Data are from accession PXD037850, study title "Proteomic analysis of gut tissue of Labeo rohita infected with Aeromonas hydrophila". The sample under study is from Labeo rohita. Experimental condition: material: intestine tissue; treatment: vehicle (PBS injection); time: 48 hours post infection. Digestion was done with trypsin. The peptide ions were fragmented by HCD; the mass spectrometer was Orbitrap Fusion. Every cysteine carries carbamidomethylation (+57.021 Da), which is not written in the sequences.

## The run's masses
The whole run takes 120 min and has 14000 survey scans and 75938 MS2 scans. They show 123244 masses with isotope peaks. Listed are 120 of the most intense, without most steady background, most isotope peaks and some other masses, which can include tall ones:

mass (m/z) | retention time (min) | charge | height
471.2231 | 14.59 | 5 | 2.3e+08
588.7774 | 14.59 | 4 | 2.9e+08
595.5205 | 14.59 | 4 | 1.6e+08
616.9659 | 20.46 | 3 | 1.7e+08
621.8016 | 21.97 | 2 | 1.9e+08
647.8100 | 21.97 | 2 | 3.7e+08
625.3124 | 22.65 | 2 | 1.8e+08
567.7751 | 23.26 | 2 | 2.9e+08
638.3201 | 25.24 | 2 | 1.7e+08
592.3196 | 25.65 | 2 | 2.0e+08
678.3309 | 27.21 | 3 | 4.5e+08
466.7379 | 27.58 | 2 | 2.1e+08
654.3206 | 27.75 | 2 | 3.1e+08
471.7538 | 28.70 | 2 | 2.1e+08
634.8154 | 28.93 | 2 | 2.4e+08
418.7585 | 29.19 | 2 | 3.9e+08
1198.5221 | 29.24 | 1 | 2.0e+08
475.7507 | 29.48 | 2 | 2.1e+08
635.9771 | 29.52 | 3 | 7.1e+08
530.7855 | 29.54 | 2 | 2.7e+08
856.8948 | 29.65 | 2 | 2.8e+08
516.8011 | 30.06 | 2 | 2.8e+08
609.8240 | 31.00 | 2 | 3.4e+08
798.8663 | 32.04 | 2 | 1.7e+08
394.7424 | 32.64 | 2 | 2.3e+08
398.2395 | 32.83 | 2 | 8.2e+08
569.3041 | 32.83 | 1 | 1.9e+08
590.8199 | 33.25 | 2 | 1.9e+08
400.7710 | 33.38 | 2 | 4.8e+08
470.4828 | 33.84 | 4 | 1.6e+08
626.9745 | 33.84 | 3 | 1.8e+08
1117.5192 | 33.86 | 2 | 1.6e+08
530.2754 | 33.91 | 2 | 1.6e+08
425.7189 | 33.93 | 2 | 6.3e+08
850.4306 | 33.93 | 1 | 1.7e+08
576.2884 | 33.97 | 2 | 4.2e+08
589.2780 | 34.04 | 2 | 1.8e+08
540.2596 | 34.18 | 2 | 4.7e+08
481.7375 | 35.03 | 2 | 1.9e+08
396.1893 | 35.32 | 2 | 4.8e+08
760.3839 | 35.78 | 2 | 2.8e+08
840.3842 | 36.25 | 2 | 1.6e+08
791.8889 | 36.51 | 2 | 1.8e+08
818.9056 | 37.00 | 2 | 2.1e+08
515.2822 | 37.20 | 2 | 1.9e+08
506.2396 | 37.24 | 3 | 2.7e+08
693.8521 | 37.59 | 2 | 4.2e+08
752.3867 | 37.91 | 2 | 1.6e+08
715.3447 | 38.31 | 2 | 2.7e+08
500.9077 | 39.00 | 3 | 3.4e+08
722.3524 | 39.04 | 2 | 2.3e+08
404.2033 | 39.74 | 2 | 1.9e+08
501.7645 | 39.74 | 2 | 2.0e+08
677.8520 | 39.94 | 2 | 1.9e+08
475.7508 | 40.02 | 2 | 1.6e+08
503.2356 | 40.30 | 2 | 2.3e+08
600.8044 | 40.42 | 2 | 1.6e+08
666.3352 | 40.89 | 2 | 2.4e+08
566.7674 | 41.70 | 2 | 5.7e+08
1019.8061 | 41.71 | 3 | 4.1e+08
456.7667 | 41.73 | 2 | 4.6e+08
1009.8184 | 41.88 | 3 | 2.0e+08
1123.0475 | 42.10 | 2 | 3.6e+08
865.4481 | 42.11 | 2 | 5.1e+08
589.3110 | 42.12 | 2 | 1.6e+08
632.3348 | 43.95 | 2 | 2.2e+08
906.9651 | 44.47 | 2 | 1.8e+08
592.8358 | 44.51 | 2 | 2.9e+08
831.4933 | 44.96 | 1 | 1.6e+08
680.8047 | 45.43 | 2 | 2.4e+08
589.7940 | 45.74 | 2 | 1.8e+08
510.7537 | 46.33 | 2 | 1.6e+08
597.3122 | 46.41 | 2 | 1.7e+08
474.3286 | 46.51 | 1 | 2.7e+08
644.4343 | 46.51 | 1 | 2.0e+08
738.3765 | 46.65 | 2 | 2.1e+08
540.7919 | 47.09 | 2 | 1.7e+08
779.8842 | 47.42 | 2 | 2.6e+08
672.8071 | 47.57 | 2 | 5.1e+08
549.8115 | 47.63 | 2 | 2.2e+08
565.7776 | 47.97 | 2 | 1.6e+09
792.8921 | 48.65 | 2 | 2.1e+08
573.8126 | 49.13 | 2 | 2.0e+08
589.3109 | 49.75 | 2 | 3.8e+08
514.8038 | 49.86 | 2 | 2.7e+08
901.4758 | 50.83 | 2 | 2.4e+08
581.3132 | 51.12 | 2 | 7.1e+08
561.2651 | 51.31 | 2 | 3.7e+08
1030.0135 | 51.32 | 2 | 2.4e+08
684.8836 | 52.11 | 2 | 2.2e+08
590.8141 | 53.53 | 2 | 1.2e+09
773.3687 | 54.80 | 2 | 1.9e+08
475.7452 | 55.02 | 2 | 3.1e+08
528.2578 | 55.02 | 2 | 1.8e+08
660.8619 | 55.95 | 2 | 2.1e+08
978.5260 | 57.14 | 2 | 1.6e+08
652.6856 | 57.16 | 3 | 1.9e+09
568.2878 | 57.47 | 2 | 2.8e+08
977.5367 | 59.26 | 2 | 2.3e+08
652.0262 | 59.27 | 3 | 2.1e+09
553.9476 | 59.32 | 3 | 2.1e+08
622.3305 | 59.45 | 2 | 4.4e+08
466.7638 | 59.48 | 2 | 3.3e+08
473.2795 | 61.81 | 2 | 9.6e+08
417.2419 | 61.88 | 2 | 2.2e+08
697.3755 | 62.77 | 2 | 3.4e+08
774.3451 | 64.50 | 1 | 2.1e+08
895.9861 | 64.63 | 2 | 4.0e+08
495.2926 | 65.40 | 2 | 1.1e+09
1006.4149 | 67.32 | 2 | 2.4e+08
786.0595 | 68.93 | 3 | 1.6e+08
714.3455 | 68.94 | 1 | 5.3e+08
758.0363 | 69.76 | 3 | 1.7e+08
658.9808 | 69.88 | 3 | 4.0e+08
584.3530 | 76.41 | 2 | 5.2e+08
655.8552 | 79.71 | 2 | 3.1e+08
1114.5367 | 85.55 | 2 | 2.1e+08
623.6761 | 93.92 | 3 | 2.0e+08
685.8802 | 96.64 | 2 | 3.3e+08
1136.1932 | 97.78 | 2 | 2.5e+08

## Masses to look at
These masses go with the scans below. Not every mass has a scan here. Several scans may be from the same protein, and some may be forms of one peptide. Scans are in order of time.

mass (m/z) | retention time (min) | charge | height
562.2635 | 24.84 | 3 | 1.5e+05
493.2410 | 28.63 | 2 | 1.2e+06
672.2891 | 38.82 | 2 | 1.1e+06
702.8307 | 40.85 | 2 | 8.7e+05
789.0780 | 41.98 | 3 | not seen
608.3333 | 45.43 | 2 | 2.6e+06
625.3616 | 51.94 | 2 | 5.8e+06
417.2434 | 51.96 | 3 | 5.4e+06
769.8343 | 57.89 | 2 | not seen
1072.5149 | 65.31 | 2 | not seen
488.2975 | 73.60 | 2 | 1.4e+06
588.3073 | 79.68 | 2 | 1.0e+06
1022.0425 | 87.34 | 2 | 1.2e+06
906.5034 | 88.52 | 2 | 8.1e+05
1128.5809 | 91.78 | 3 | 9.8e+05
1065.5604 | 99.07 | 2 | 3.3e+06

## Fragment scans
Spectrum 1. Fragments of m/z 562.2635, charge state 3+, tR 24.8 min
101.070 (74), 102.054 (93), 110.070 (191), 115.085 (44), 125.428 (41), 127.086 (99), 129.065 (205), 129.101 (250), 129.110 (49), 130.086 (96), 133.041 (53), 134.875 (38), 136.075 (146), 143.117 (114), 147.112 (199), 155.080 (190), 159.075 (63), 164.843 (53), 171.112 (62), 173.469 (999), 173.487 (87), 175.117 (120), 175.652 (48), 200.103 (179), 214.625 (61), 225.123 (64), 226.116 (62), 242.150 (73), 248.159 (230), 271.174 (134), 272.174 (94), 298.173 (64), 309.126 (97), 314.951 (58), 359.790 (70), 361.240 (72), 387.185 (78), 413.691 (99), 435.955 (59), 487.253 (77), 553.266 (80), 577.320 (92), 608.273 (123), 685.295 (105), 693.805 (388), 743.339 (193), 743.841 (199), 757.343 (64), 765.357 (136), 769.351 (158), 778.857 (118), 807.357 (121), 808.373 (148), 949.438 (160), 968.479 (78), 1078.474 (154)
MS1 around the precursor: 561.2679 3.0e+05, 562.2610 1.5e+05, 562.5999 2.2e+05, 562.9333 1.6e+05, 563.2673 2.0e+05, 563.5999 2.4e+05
Peak identities:
mz,ion
101.070,a2
102.054,imm. E
110.070,imm. H
129.065,b2
129.101,y1-H2O
130.086,y1-NH3
147.112,y1
200.103,b3
248.159,y2
309.126,int GNH
361.240,y3
577.320,y5
608.273,y11++
685.295,y13-NH3++
693.805,y13++
743.339,y14++
743.841,y14++ iso1
778.857,y15++
949.438,y9
1078.474,y10
What it could be: {"AGAVGNHEGEGESEITK": "99%"}
From: Methionine aminopeptidase 2 (METAP2, A0ABQ8LE98)

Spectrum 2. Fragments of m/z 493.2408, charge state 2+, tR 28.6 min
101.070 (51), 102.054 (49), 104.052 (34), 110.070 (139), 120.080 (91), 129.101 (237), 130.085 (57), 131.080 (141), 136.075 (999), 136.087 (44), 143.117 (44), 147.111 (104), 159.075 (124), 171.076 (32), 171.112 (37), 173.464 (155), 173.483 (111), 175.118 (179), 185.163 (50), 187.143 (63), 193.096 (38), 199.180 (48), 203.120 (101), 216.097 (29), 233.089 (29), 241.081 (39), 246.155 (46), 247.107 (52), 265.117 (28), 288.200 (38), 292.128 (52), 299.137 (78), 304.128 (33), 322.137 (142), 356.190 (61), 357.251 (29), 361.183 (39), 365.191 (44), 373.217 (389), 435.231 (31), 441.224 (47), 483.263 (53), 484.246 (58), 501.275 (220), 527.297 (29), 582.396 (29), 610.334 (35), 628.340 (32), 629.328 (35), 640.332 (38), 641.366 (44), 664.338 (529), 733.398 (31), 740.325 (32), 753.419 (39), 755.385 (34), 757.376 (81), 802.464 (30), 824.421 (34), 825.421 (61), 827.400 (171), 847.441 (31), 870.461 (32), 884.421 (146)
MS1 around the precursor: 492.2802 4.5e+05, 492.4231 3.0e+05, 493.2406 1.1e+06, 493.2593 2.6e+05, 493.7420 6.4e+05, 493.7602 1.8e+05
Peak identities:
mz,ion
101.070,imm. Q
131.080,a2
136.075,imm. Y
159.075,b2
175.118,y1
292.128,int YQ
304.128,b3-H2O
322.137,b3
356.190,y3-NH3
373.217,y3
483.263,y4-H2O
484.246,y4-NH3
501.275,y4
664.338,y5
827.400,y6
884.421,y7
What it could be: {"TGYYQPTR": "99%"}
From: Claudin-15 (H4Q32_001794, A0ABQ8MIZ6)

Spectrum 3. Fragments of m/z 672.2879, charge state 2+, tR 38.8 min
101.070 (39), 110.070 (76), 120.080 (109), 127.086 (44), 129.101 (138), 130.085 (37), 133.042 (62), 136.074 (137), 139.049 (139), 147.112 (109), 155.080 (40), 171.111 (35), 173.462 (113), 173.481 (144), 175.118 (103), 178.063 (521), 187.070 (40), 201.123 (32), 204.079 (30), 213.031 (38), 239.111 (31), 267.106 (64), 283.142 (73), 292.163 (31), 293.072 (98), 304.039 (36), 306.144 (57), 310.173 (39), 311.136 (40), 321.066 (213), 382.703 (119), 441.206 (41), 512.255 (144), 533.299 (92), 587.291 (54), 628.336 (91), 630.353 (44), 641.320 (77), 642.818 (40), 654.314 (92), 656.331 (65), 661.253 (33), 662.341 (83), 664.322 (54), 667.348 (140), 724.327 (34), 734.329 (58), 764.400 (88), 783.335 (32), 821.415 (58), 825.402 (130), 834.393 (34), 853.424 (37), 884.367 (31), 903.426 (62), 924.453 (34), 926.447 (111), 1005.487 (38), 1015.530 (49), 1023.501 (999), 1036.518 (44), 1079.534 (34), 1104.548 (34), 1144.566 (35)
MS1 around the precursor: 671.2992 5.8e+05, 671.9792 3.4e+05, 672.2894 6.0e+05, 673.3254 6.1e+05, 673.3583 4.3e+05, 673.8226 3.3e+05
Peak identities:
mz,ion
133.042,a1
136.074,imm. Y
175.118,y1
293.072,a2
321.066,b2
512.255,y9++
533.299,y5
662.341,y6
825.402,y7
926.447,y8
1005.487,y9-H2O
1023.501,y9
What it could be: {"CCPTYESASLR": "99%"}
From: Carnitine O-acetyltransferase (ROHU_030701, A0A498LRK8)

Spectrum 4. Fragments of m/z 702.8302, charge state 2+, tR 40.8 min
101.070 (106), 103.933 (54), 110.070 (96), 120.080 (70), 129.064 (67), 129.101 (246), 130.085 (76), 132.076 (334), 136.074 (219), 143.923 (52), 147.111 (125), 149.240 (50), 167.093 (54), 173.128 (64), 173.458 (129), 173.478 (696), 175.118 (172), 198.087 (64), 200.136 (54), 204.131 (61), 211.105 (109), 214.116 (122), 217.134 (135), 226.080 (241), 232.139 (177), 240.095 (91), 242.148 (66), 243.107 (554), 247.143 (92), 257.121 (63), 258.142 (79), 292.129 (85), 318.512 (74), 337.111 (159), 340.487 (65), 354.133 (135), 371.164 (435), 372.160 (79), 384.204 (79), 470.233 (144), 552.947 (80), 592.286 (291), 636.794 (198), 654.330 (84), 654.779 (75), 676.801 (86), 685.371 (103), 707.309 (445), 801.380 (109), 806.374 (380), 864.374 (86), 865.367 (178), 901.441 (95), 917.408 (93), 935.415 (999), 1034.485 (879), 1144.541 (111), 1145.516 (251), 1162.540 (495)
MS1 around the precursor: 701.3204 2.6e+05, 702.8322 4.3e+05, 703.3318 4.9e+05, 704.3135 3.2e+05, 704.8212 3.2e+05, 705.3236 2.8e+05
Peak identities:
mz,ion
101.070,imm. Q
175.118,y1
226.080,b2-NH3
232.139,y2
243.107,b2
257.121,int QQ
258.142,int SIG
371.164,b3
470.233,b4
592.286,y5
636.794,y11-H2O++
707.309,y6
806.374,y7
917.408,y8-H2O
935.415,y8
1034.485,y9
1144.541,y10-H2O
1145.516,y10-NH3
1162.540,y10
What it could be: {"NQQVEVDCSIGR": "99%"}
From: COP9 signalosome complex subunit 7a-like protein (ROHU_012599, A0A498LG70)

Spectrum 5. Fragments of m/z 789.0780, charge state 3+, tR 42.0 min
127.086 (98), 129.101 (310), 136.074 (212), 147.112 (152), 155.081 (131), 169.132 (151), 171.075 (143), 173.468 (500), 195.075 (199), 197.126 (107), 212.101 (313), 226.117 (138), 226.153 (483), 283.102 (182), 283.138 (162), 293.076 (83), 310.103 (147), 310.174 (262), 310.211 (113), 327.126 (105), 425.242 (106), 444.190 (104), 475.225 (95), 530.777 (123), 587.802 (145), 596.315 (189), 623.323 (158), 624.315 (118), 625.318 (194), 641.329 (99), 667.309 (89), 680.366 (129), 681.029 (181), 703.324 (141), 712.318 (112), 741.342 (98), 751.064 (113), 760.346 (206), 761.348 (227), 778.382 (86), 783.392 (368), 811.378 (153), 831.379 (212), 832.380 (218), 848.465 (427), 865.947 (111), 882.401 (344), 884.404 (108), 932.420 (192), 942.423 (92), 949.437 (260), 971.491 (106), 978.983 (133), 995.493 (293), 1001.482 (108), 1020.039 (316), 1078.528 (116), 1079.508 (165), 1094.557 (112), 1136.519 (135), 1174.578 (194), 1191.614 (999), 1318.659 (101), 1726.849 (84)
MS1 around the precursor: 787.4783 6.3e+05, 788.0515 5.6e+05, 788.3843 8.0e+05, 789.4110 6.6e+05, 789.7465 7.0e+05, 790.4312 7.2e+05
Peak identities:
mz,ion
127.086,int PG-CO
129.101,y1-H2O
136.074,imm. Y
147.112,y1
155.081,int PG
169.132,int PV-CO
195.075,b2-NH3
197.126,int PV
212.101,b2
226.117,int QP
226.153,int PK
283.138,int PGQ
310.103,b3-NH3
310.174,y2
310.211,int PVI
327.126,b3
475.225,b9++
587.802,b11++
596.315,y11++
623.323,int PSRPGQ
625.318,y5
667.309,b6
680.366,y19+++
783.392,precursor-NH3+++
811.378,y7
882.401,y8
932.420,b9-NH3
949.437,b9
978.983,b19++
995.493,y9
1020.039,y19++
1094.557,y10
1174.578,b11
1191.614,y11
What it could be: {"NPDPSRPGQPKPVIAADSEVYK": "99%"}
From: PDZ and LIM domain protein 1 (H4Q32_009240, A0ABQ8M4K9)

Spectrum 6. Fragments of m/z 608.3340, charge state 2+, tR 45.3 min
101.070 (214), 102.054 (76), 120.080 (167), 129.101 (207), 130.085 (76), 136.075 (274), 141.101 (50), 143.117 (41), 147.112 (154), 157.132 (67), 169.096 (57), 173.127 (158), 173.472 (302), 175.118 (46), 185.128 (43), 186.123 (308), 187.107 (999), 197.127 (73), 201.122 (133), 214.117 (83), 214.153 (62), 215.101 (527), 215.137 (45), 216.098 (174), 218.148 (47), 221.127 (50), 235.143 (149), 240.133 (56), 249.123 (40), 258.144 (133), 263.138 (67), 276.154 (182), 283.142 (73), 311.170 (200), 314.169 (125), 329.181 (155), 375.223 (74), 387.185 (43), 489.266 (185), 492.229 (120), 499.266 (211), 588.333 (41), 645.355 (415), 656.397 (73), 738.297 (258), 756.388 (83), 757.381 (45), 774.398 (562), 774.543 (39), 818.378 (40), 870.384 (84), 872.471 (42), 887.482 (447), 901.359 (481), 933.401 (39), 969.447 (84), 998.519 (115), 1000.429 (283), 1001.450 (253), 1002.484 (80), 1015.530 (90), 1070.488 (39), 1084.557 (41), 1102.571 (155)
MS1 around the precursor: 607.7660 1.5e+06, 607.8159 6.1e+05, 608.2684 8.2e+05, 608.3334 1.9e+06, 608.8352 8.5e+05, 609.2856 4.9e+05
Peak identities:
mz,ion
101.070,imm. Q
102.054,imm. E
129.101,y1-H2O
130.085,y1-NH3
147.112,y1
173.127,a2
201.122,b2
258.144,y2-H2O
276.154,y2
311.170,b3-H2O
329.181,b3
375.223,y3
489.266,y4
499.266,y9-H2O++
588.333,y5
645.355,y6
756.388,y7-H2O
774.398,y7
887.482,y8
998.519,y9-NH3
1015.530,y9
1084.557,y10-H2O
1102.571,y10
What it could be: {"LSQLEGVNVEK": "99%"}
From: Vacuolar sorting-associated 35 (ROHU_027034, A0A498MDH6)
Apparently also in the isolation window: DVVYMDSEEK, charge 2, m/z 607.77; its peaks: b2 215.101, b3 314.169, y4 492.229, y6 738.297, y7 901.359, y8 1000.429

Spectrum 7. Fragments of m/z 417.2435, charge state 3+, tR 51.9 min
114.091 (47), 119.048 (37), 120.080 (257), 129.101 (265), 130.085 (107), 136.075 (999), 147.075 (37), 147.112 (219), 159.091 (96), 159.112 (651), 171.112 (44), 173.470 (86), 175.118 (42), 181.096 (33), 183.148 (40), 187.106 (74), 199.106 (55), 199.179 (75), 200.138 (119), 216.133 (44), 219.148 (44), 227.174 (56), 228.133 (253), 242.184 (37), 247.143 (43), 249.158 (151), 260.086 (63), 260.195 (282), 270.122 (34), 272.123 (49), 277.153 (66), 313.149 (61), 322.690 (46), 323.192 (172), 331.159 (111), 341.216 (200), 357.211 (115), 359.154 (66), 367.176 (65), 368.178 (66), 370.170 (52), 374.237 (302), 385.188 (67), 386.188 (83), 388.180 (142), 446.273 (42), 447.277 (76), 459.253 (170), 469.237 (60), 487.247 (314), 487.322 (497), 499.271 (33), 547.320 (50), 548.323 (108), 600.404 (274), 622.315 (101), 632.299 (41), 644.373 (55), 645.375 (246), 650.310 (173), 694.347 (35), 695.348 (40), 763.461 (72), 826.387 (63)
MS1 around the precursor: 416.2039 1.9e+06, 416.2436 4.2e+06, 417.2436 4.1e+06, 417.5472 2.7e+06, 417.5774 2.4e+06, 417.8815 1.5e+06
Peak identities:
mz,ion
129.101,y1-H2O
130.085,y1-NH3
136.075,imm. Y
147.112,y1
159.112,y3++
228.133,int GGL
242.184,y2-H2O
260.086,b3
260.195,y2
331.159,a4
357.211,b7++
359.154,b4
374.237,y4
459.253,a5
469.237,b5-H2O
487.247,b5
763.461,y7
What it could be: {"DSGVKLLYGGLK": "99%"}
From: NLR family CARD domain-containing protein 3 (H4Q32_025318, A0ABQ8L6Z1)

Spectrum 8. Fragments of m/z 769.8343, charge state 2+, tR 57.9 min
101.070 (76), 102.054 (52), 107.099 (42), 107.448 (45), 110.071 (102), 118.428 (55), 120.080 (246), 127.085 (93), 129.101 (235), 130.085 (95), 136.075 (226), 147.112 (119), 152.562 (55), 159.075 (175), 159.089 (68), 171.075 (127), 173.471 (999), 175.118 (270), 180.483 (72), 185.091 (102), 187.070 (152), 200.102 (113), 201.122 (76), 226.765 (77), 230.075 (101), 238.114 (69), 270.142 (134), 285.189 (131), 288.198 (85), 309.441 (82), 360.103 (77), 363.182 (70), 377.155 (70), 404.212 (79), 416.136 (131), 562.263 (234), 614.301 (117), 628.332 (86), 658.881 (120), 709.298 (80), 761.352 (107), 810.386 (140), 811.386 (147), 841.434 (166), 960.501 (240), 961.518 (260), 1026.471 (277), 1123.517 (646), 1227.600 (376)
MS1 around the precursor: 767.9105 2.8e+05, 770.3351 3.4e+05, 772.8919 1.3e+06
Peak identities:
mz,ion
102.054,imm. E
136.075,imm. Y
159.075,a2
175.118,y1
187.070,b2
288.198,y2
416.136,b4
562.263,y9++
810.386,y6
811.386,y6 iso1
1026.471,y8
1123.517,y9
What it could be: {"DANDPSEYTEELR": "99%"}
From: Nitric oxide synthase-interacting protein (ROHU_015427, A0A498NQ36)

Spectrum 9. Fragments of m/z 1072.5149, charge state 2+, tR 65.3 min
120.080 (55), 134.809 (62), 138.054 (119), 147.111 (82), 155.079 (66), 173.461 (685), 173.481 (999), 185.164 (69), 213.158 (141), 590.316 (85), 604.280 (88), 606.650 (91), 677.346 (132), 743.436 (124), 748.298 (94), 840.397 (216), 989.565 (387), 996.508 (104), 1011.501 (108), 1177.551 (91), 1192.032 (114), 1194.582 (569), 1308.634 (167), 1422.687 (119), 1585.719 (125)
Peak identities:
mz,ion
147.111,y1
185.164,a2
213.158,b2
590.316,y5
677.346,y6
840.397,y7
1177.551,y11-NH3
1194.582,y11
1308.634,y12
1422.687,y13
1585.719,y14
What it could be: {"LVTNMYNNPSGLYSSENIK": "90%"}
From: PDZ and LIM domain protein 1 (H4Q32_009240, A0ABQ8M4K9)

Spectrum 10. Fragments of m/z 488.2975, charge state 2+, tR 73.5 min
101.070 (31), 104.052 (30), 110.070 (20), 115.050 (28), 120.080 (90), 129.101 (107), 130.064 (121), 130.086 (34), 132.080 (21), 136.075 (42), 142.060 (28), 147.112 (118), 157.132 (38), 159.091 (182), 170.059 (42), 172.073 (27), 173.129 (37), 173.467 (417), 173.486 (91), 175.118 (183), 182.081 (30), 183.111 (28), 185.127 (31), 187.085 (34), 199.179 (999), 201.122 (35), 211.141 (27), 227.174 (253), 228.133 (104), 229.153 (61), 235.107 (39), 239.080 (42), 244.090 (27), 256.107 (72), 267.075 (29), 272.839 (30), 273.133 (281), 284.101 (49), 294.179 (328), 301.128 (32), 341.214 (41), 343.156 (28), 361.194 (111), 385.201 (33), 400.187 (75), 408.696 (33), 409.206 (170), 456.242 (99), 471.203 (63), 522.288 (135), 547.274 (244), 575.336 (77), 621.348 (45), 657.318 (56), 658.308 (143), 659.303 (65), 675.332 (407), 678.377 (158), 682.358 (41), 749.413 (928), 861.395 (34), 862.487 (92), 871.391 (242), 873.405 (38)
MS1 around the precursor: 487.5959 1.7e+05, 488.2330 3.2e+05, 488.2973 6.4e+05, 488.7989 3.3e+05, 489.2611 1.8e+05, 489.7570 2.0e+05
Peak identities:
mz,ion
120.080,imm. F
129.101,y1-H2O
130.086,y1-NH3
147.112,y1
157.132,int IA-CO
185.127,int IA
199.179,a2
227.174,b2
228.133,int AGV
294.179,y2
341.214,int IAGV
409.206,y3
522.288,y4
678.377,y6
749.413,y7
What it could be: {"LIAGVLDFK": "99%"}
From: Carnitine O-acetyltransferase (ROHU_030701, A0A498LRK8)

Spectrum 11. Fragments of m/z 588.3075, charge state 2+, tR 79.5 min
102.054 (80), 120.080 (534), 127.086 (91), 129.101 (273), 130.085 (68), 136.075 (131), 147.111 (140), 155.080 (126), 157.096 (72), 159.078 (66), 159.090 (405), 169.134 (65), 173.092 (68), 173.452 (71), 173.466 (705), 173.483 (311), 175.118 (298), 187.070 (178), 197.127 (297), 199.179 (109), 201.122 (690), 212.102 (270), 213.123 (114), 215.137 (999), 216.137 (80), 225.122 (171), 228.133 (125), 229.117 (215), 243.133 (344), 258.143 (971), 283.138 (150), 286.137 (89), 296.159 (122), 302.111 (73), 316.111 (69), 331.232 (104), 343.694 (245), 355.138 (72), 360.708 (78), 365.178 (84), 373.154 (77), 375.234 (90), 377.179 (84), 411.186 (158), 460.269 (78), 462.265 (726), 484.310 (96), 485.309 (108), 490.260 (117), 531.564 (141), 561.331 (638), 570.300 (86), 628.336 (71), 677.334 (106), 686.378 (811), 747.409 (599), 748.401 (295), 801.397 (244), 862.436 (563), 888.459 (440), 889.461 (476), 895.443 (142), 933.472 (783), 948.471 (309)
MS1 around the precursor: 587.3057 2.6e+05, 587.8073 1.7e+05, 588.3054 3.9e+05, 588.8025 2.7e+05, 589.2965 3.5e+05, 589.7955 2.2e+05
Peak identities:
mz,ion
102.054,a1
159.090,imm. W
175.118,y1
215.137,a2
225.122,b2-H2O
243.133,b2
296.159,b3-H2O
375.234,y3
411.186,b4-H2O
462.265,y4
561.331,y5
747.409,y6
862.436,y7
933.472,y8
What it could be: {"ELADWVSSLR": "99%"}
From: Ferritin (ROHU_014617, A0A498NTA4)

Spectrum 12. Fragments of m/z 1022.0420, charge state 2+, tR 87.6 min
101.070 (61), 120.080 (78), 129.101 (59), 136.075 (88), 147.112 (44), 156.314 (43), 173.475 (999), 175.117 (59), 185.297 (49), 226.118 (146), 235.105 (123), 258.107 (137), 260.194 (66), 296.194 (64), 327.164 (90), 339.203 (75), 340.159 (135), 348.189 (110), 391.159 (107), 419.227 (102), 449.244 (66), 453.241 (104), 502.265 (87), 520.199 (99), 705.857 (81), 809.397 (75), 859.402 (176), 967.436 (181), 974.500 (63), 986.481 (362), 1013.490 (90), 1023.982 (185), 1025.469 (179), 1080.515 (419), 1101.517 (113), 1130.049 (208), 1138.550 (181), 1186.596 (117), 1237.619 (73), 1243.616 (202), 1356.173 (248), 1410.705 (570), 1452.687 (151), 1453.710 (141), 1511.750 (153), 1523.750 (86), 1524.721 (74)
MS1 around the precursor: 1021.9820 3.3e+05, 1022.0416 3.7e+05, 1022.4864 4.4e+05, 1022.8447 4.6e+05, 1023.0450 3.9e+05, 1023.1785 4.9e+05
Peak identities:
mz,ion
101.070,imm. Q
136.075,imm. Y
175.117,y1
348.189,b3
419.227,b4
705.857,y12++
986.481,y8
1101.517,y9
1410.705,y12
1511.750,y13
What it could be: {"YLAALTPIVDPEELNQTR": "90%"}
From: Carnitine O-acetyltransferase (ROHU_030701, A0A498LRK8)

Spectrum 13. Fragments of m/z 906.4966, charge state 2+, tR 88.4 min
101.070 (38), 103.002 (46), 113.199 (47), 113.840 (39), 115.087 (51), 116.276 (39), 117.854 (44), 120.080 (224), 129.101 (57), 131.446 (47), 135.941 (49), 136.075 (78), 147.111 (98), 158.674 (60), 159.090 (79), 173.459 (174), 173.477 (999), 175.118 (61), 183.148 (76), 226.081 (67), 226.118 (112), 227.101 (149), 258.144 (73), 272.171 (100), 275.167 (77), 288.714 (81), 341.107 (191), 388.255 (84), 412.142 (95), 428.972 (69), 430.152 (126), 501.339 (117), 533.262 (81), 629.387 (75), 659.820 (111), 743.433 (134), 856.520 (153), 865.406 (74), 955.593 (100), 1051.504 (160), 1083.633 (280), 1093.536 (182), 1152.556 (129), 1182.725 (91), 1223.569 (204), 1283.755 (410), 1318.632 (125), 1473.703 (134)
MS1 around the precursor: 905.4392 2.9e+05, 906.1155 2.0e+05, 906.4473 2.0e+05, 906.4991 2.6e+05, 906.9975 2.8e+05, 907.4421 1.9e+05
Peak identities:
mz,ion
101.070,imm. Q
129.101,y1-H2O
147.111,y1
226.081,b2-H2O
258.144,y2-NH3
275.167,y2
341.107,b3-H2O
388.255,y3
412.142,b4-H2O
430.152,b4
501.339,y4
629.387,y5
743.433,y6
856.520,y7
955.593,y8
1083.633,y9
1182.725,y10
1283.755,y11
What it could be: {"ENDAVTVQVLNQLIQK": "99%"}
From: Vacuolar sorting-associated 35 (ROHU_027034, A0A498MDH6)

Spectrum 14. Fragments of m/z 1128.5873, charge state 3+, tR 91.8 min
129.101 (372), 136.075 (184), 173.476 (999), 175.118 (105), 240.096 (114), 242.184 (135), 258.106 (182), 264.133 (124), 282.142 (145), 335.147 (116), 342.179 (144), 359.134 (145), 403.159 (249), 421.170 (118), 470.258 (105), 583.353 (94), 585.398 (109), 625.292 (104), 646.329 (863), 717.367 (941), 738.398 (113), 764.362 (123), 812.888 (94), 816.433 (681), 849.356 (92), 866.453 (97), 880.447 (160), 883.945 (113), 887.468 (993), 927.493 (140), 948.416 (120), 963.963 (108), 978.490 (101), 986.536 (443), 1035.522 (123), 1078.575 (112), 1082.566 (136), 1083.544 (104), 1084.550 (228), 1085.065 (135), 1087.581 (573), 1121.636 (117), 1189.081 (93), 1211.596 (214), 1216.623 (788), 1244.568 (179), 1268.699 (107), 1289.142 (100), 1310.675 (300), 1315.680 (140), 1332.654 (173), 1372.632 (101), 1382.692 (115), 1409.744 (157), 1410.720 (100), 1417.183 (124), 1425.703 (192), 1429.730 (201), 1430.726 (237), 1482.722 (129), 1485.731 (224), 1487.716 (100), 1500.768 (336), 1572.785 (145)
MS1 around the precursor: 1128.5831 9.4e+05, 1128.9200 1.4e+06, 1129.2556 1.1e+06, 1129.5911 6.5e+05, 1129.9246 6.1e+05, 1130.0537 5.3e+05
Peak identities:
mz,ion
175.118,y1
242.184,b2
335.147,y2
342.179,int PPF
470.258,int PTTVA
583.353,b5
625.292,int PPFPAD
646.329,y5
717.367,y6
816.433,y7
883.945,b17-H2O++
887.468,y8
986.536,y9
1084.550,b21++
1087.581,y10
1121.636,b11
1216.623,y11
1268.699,b12
1315.680,y12
1429.730,y13
1430.726,y13 iso1
1485.731,b14
1500.768,y14
What it could be: {"LKPPFPADVGVFGCPTTVANVETVAVAPTICR": "99%"}
From: NADH dehydrogenase [ubiquinone] flavoprotein 1, mitochondrial (ROHU_031364, A0A498LWS5)
Apparently also in the isolation window: WGDAGAQYVVESTGVFTTIEK, charge 2, m/z 1129.55; its peaks: b3 359.134, y6 738.398, b9 948.416, y10 1082.566, y11 1211.596, y12 1310.675, y13 1409.744

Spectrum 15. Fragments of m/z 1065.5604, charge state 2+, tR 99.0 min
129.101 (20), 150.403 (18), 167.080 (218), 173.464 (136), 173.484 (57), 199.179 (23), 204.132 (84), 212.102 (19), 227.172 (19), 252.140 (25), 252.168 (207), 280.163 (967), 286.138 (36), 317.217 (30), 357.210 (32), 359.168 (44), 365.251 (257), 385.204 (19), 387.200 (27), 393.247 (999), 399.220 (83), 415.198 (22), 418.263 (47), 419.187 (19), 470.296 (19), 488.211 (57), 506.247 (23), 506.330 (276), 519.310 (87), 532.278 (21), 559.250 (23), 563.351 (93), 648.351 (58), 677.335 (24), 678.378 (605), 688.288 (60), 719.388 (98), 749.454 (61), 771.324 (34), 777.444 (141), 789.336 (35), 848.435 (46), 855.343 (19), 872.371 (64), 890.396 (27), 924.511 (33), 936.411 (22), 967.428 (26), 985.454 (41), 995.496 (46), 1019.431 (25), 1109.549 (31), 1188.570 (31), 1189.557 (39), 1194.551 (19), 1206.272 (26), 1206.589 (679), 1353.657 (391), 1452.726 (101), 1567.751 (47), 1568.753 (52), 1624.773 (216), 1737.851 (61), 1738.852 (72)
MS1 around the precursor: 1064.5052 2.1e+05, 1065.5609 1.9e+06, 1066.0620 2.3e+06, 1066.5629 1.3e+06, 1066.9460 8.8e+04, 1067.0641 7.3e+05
Peak identities: nothing assigned
What it could be: no reliable match

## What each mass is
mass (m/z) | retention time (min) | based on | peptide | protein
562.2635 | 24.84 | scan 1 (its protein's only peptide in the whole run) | AGAVGNHEGEGESEITK | METAP2 (rests on one peptide)
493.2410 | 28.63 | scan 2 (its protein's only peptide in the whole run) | TGYYQPTR | Claudin-15 (A0ABQ8MIZ6) (rests on one peptide)
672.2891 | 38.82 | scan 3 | CCPTYESASLR | Carnitine O-acetyltransferase (A0A498LRK8)
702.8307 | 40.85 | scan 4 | NQQVEVDCSIGR | COP9 signalosome complex subunit 7a-like protein (A0A498LG70)
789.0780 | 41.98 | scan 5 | NPDPSRPGQPKPVIAADSEVYK | PDZ and LIM domain protein 1 (A0ABQ8M4K9)
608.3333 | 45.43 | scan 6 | LSQLEGVNVEK | Vacuolar sorting-associated 35 (A0A498MDH6)
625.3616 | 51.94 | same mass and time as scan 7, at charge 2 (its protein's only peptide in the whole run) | DSGVKLLYGGLK | NLR family CARD domain-containing protein 3 (A0ABQ8L6Z1) (rests on one peptide)
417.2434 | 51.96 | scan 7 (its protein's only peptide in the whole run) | DSGVKLLYGGLK | NLR family CARD domain-containing protein 3 (A0ABQ8L6Z1) (rests on one peptide)
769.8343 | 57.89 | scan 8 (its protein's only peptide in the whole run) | DANDPSEYTEELR | Nitric oxide synthase-interacting protein (A0A498NQ36) (rests on one peptide)
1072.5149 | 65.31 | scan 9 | LVTNMYNNPSGLYSSENIK | PDZ and LIM domain protein 1 (A0ABQ8M4K9)
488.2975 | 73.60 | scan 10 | LIAGVLDFK | Carnitine O-acetyltransferase (A0A498LRK8)
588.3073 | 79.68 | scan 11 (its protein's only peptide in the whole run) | ELADWVSSLR | Ferritin (A0A498NTA4) (rests on one peptide)
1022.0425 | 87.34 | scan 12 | YLAALTPIVDPEELNQTR | Carnitine O-acetyltransferase (A0A498LRK8)
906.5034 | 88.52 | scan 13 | ENDAVTVQVLNQLIQK | Vacuolar sorting-associated 35 (A0A498MDH6)
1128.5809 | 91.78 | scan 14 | LKPPFPADVGVFGCPTTVANVETVAVAPTICR | NADH dehydrogenase [ubiquinone] flavoprotein 1, mitochondrial (A0A498LWS5)
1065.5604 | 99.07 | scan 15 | no label | -

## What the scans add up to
- Scans 3, 10 and 12: 3 peptides of Carnitine O-acetyltransferase (ROHU_030701, A0A498LRK8). These scans cover residues 55-72, 147-155 and 453-463 of its 631 residues.
- Scans 5 and 9: 2 peptides of PDZ and LIM domain protein 1 (H4Q32_009240, A0ABQ8M4K9). These scans cover residues 134-152 and 173-194 of its 322 residues.
- Scans 6 and 13: 2 peptides of Vacuolar sorting-associated 35 (ROHU_027034, A0A498MDH6). These scans cover residues 975-985 and 1441-1456 of its 1503 residues.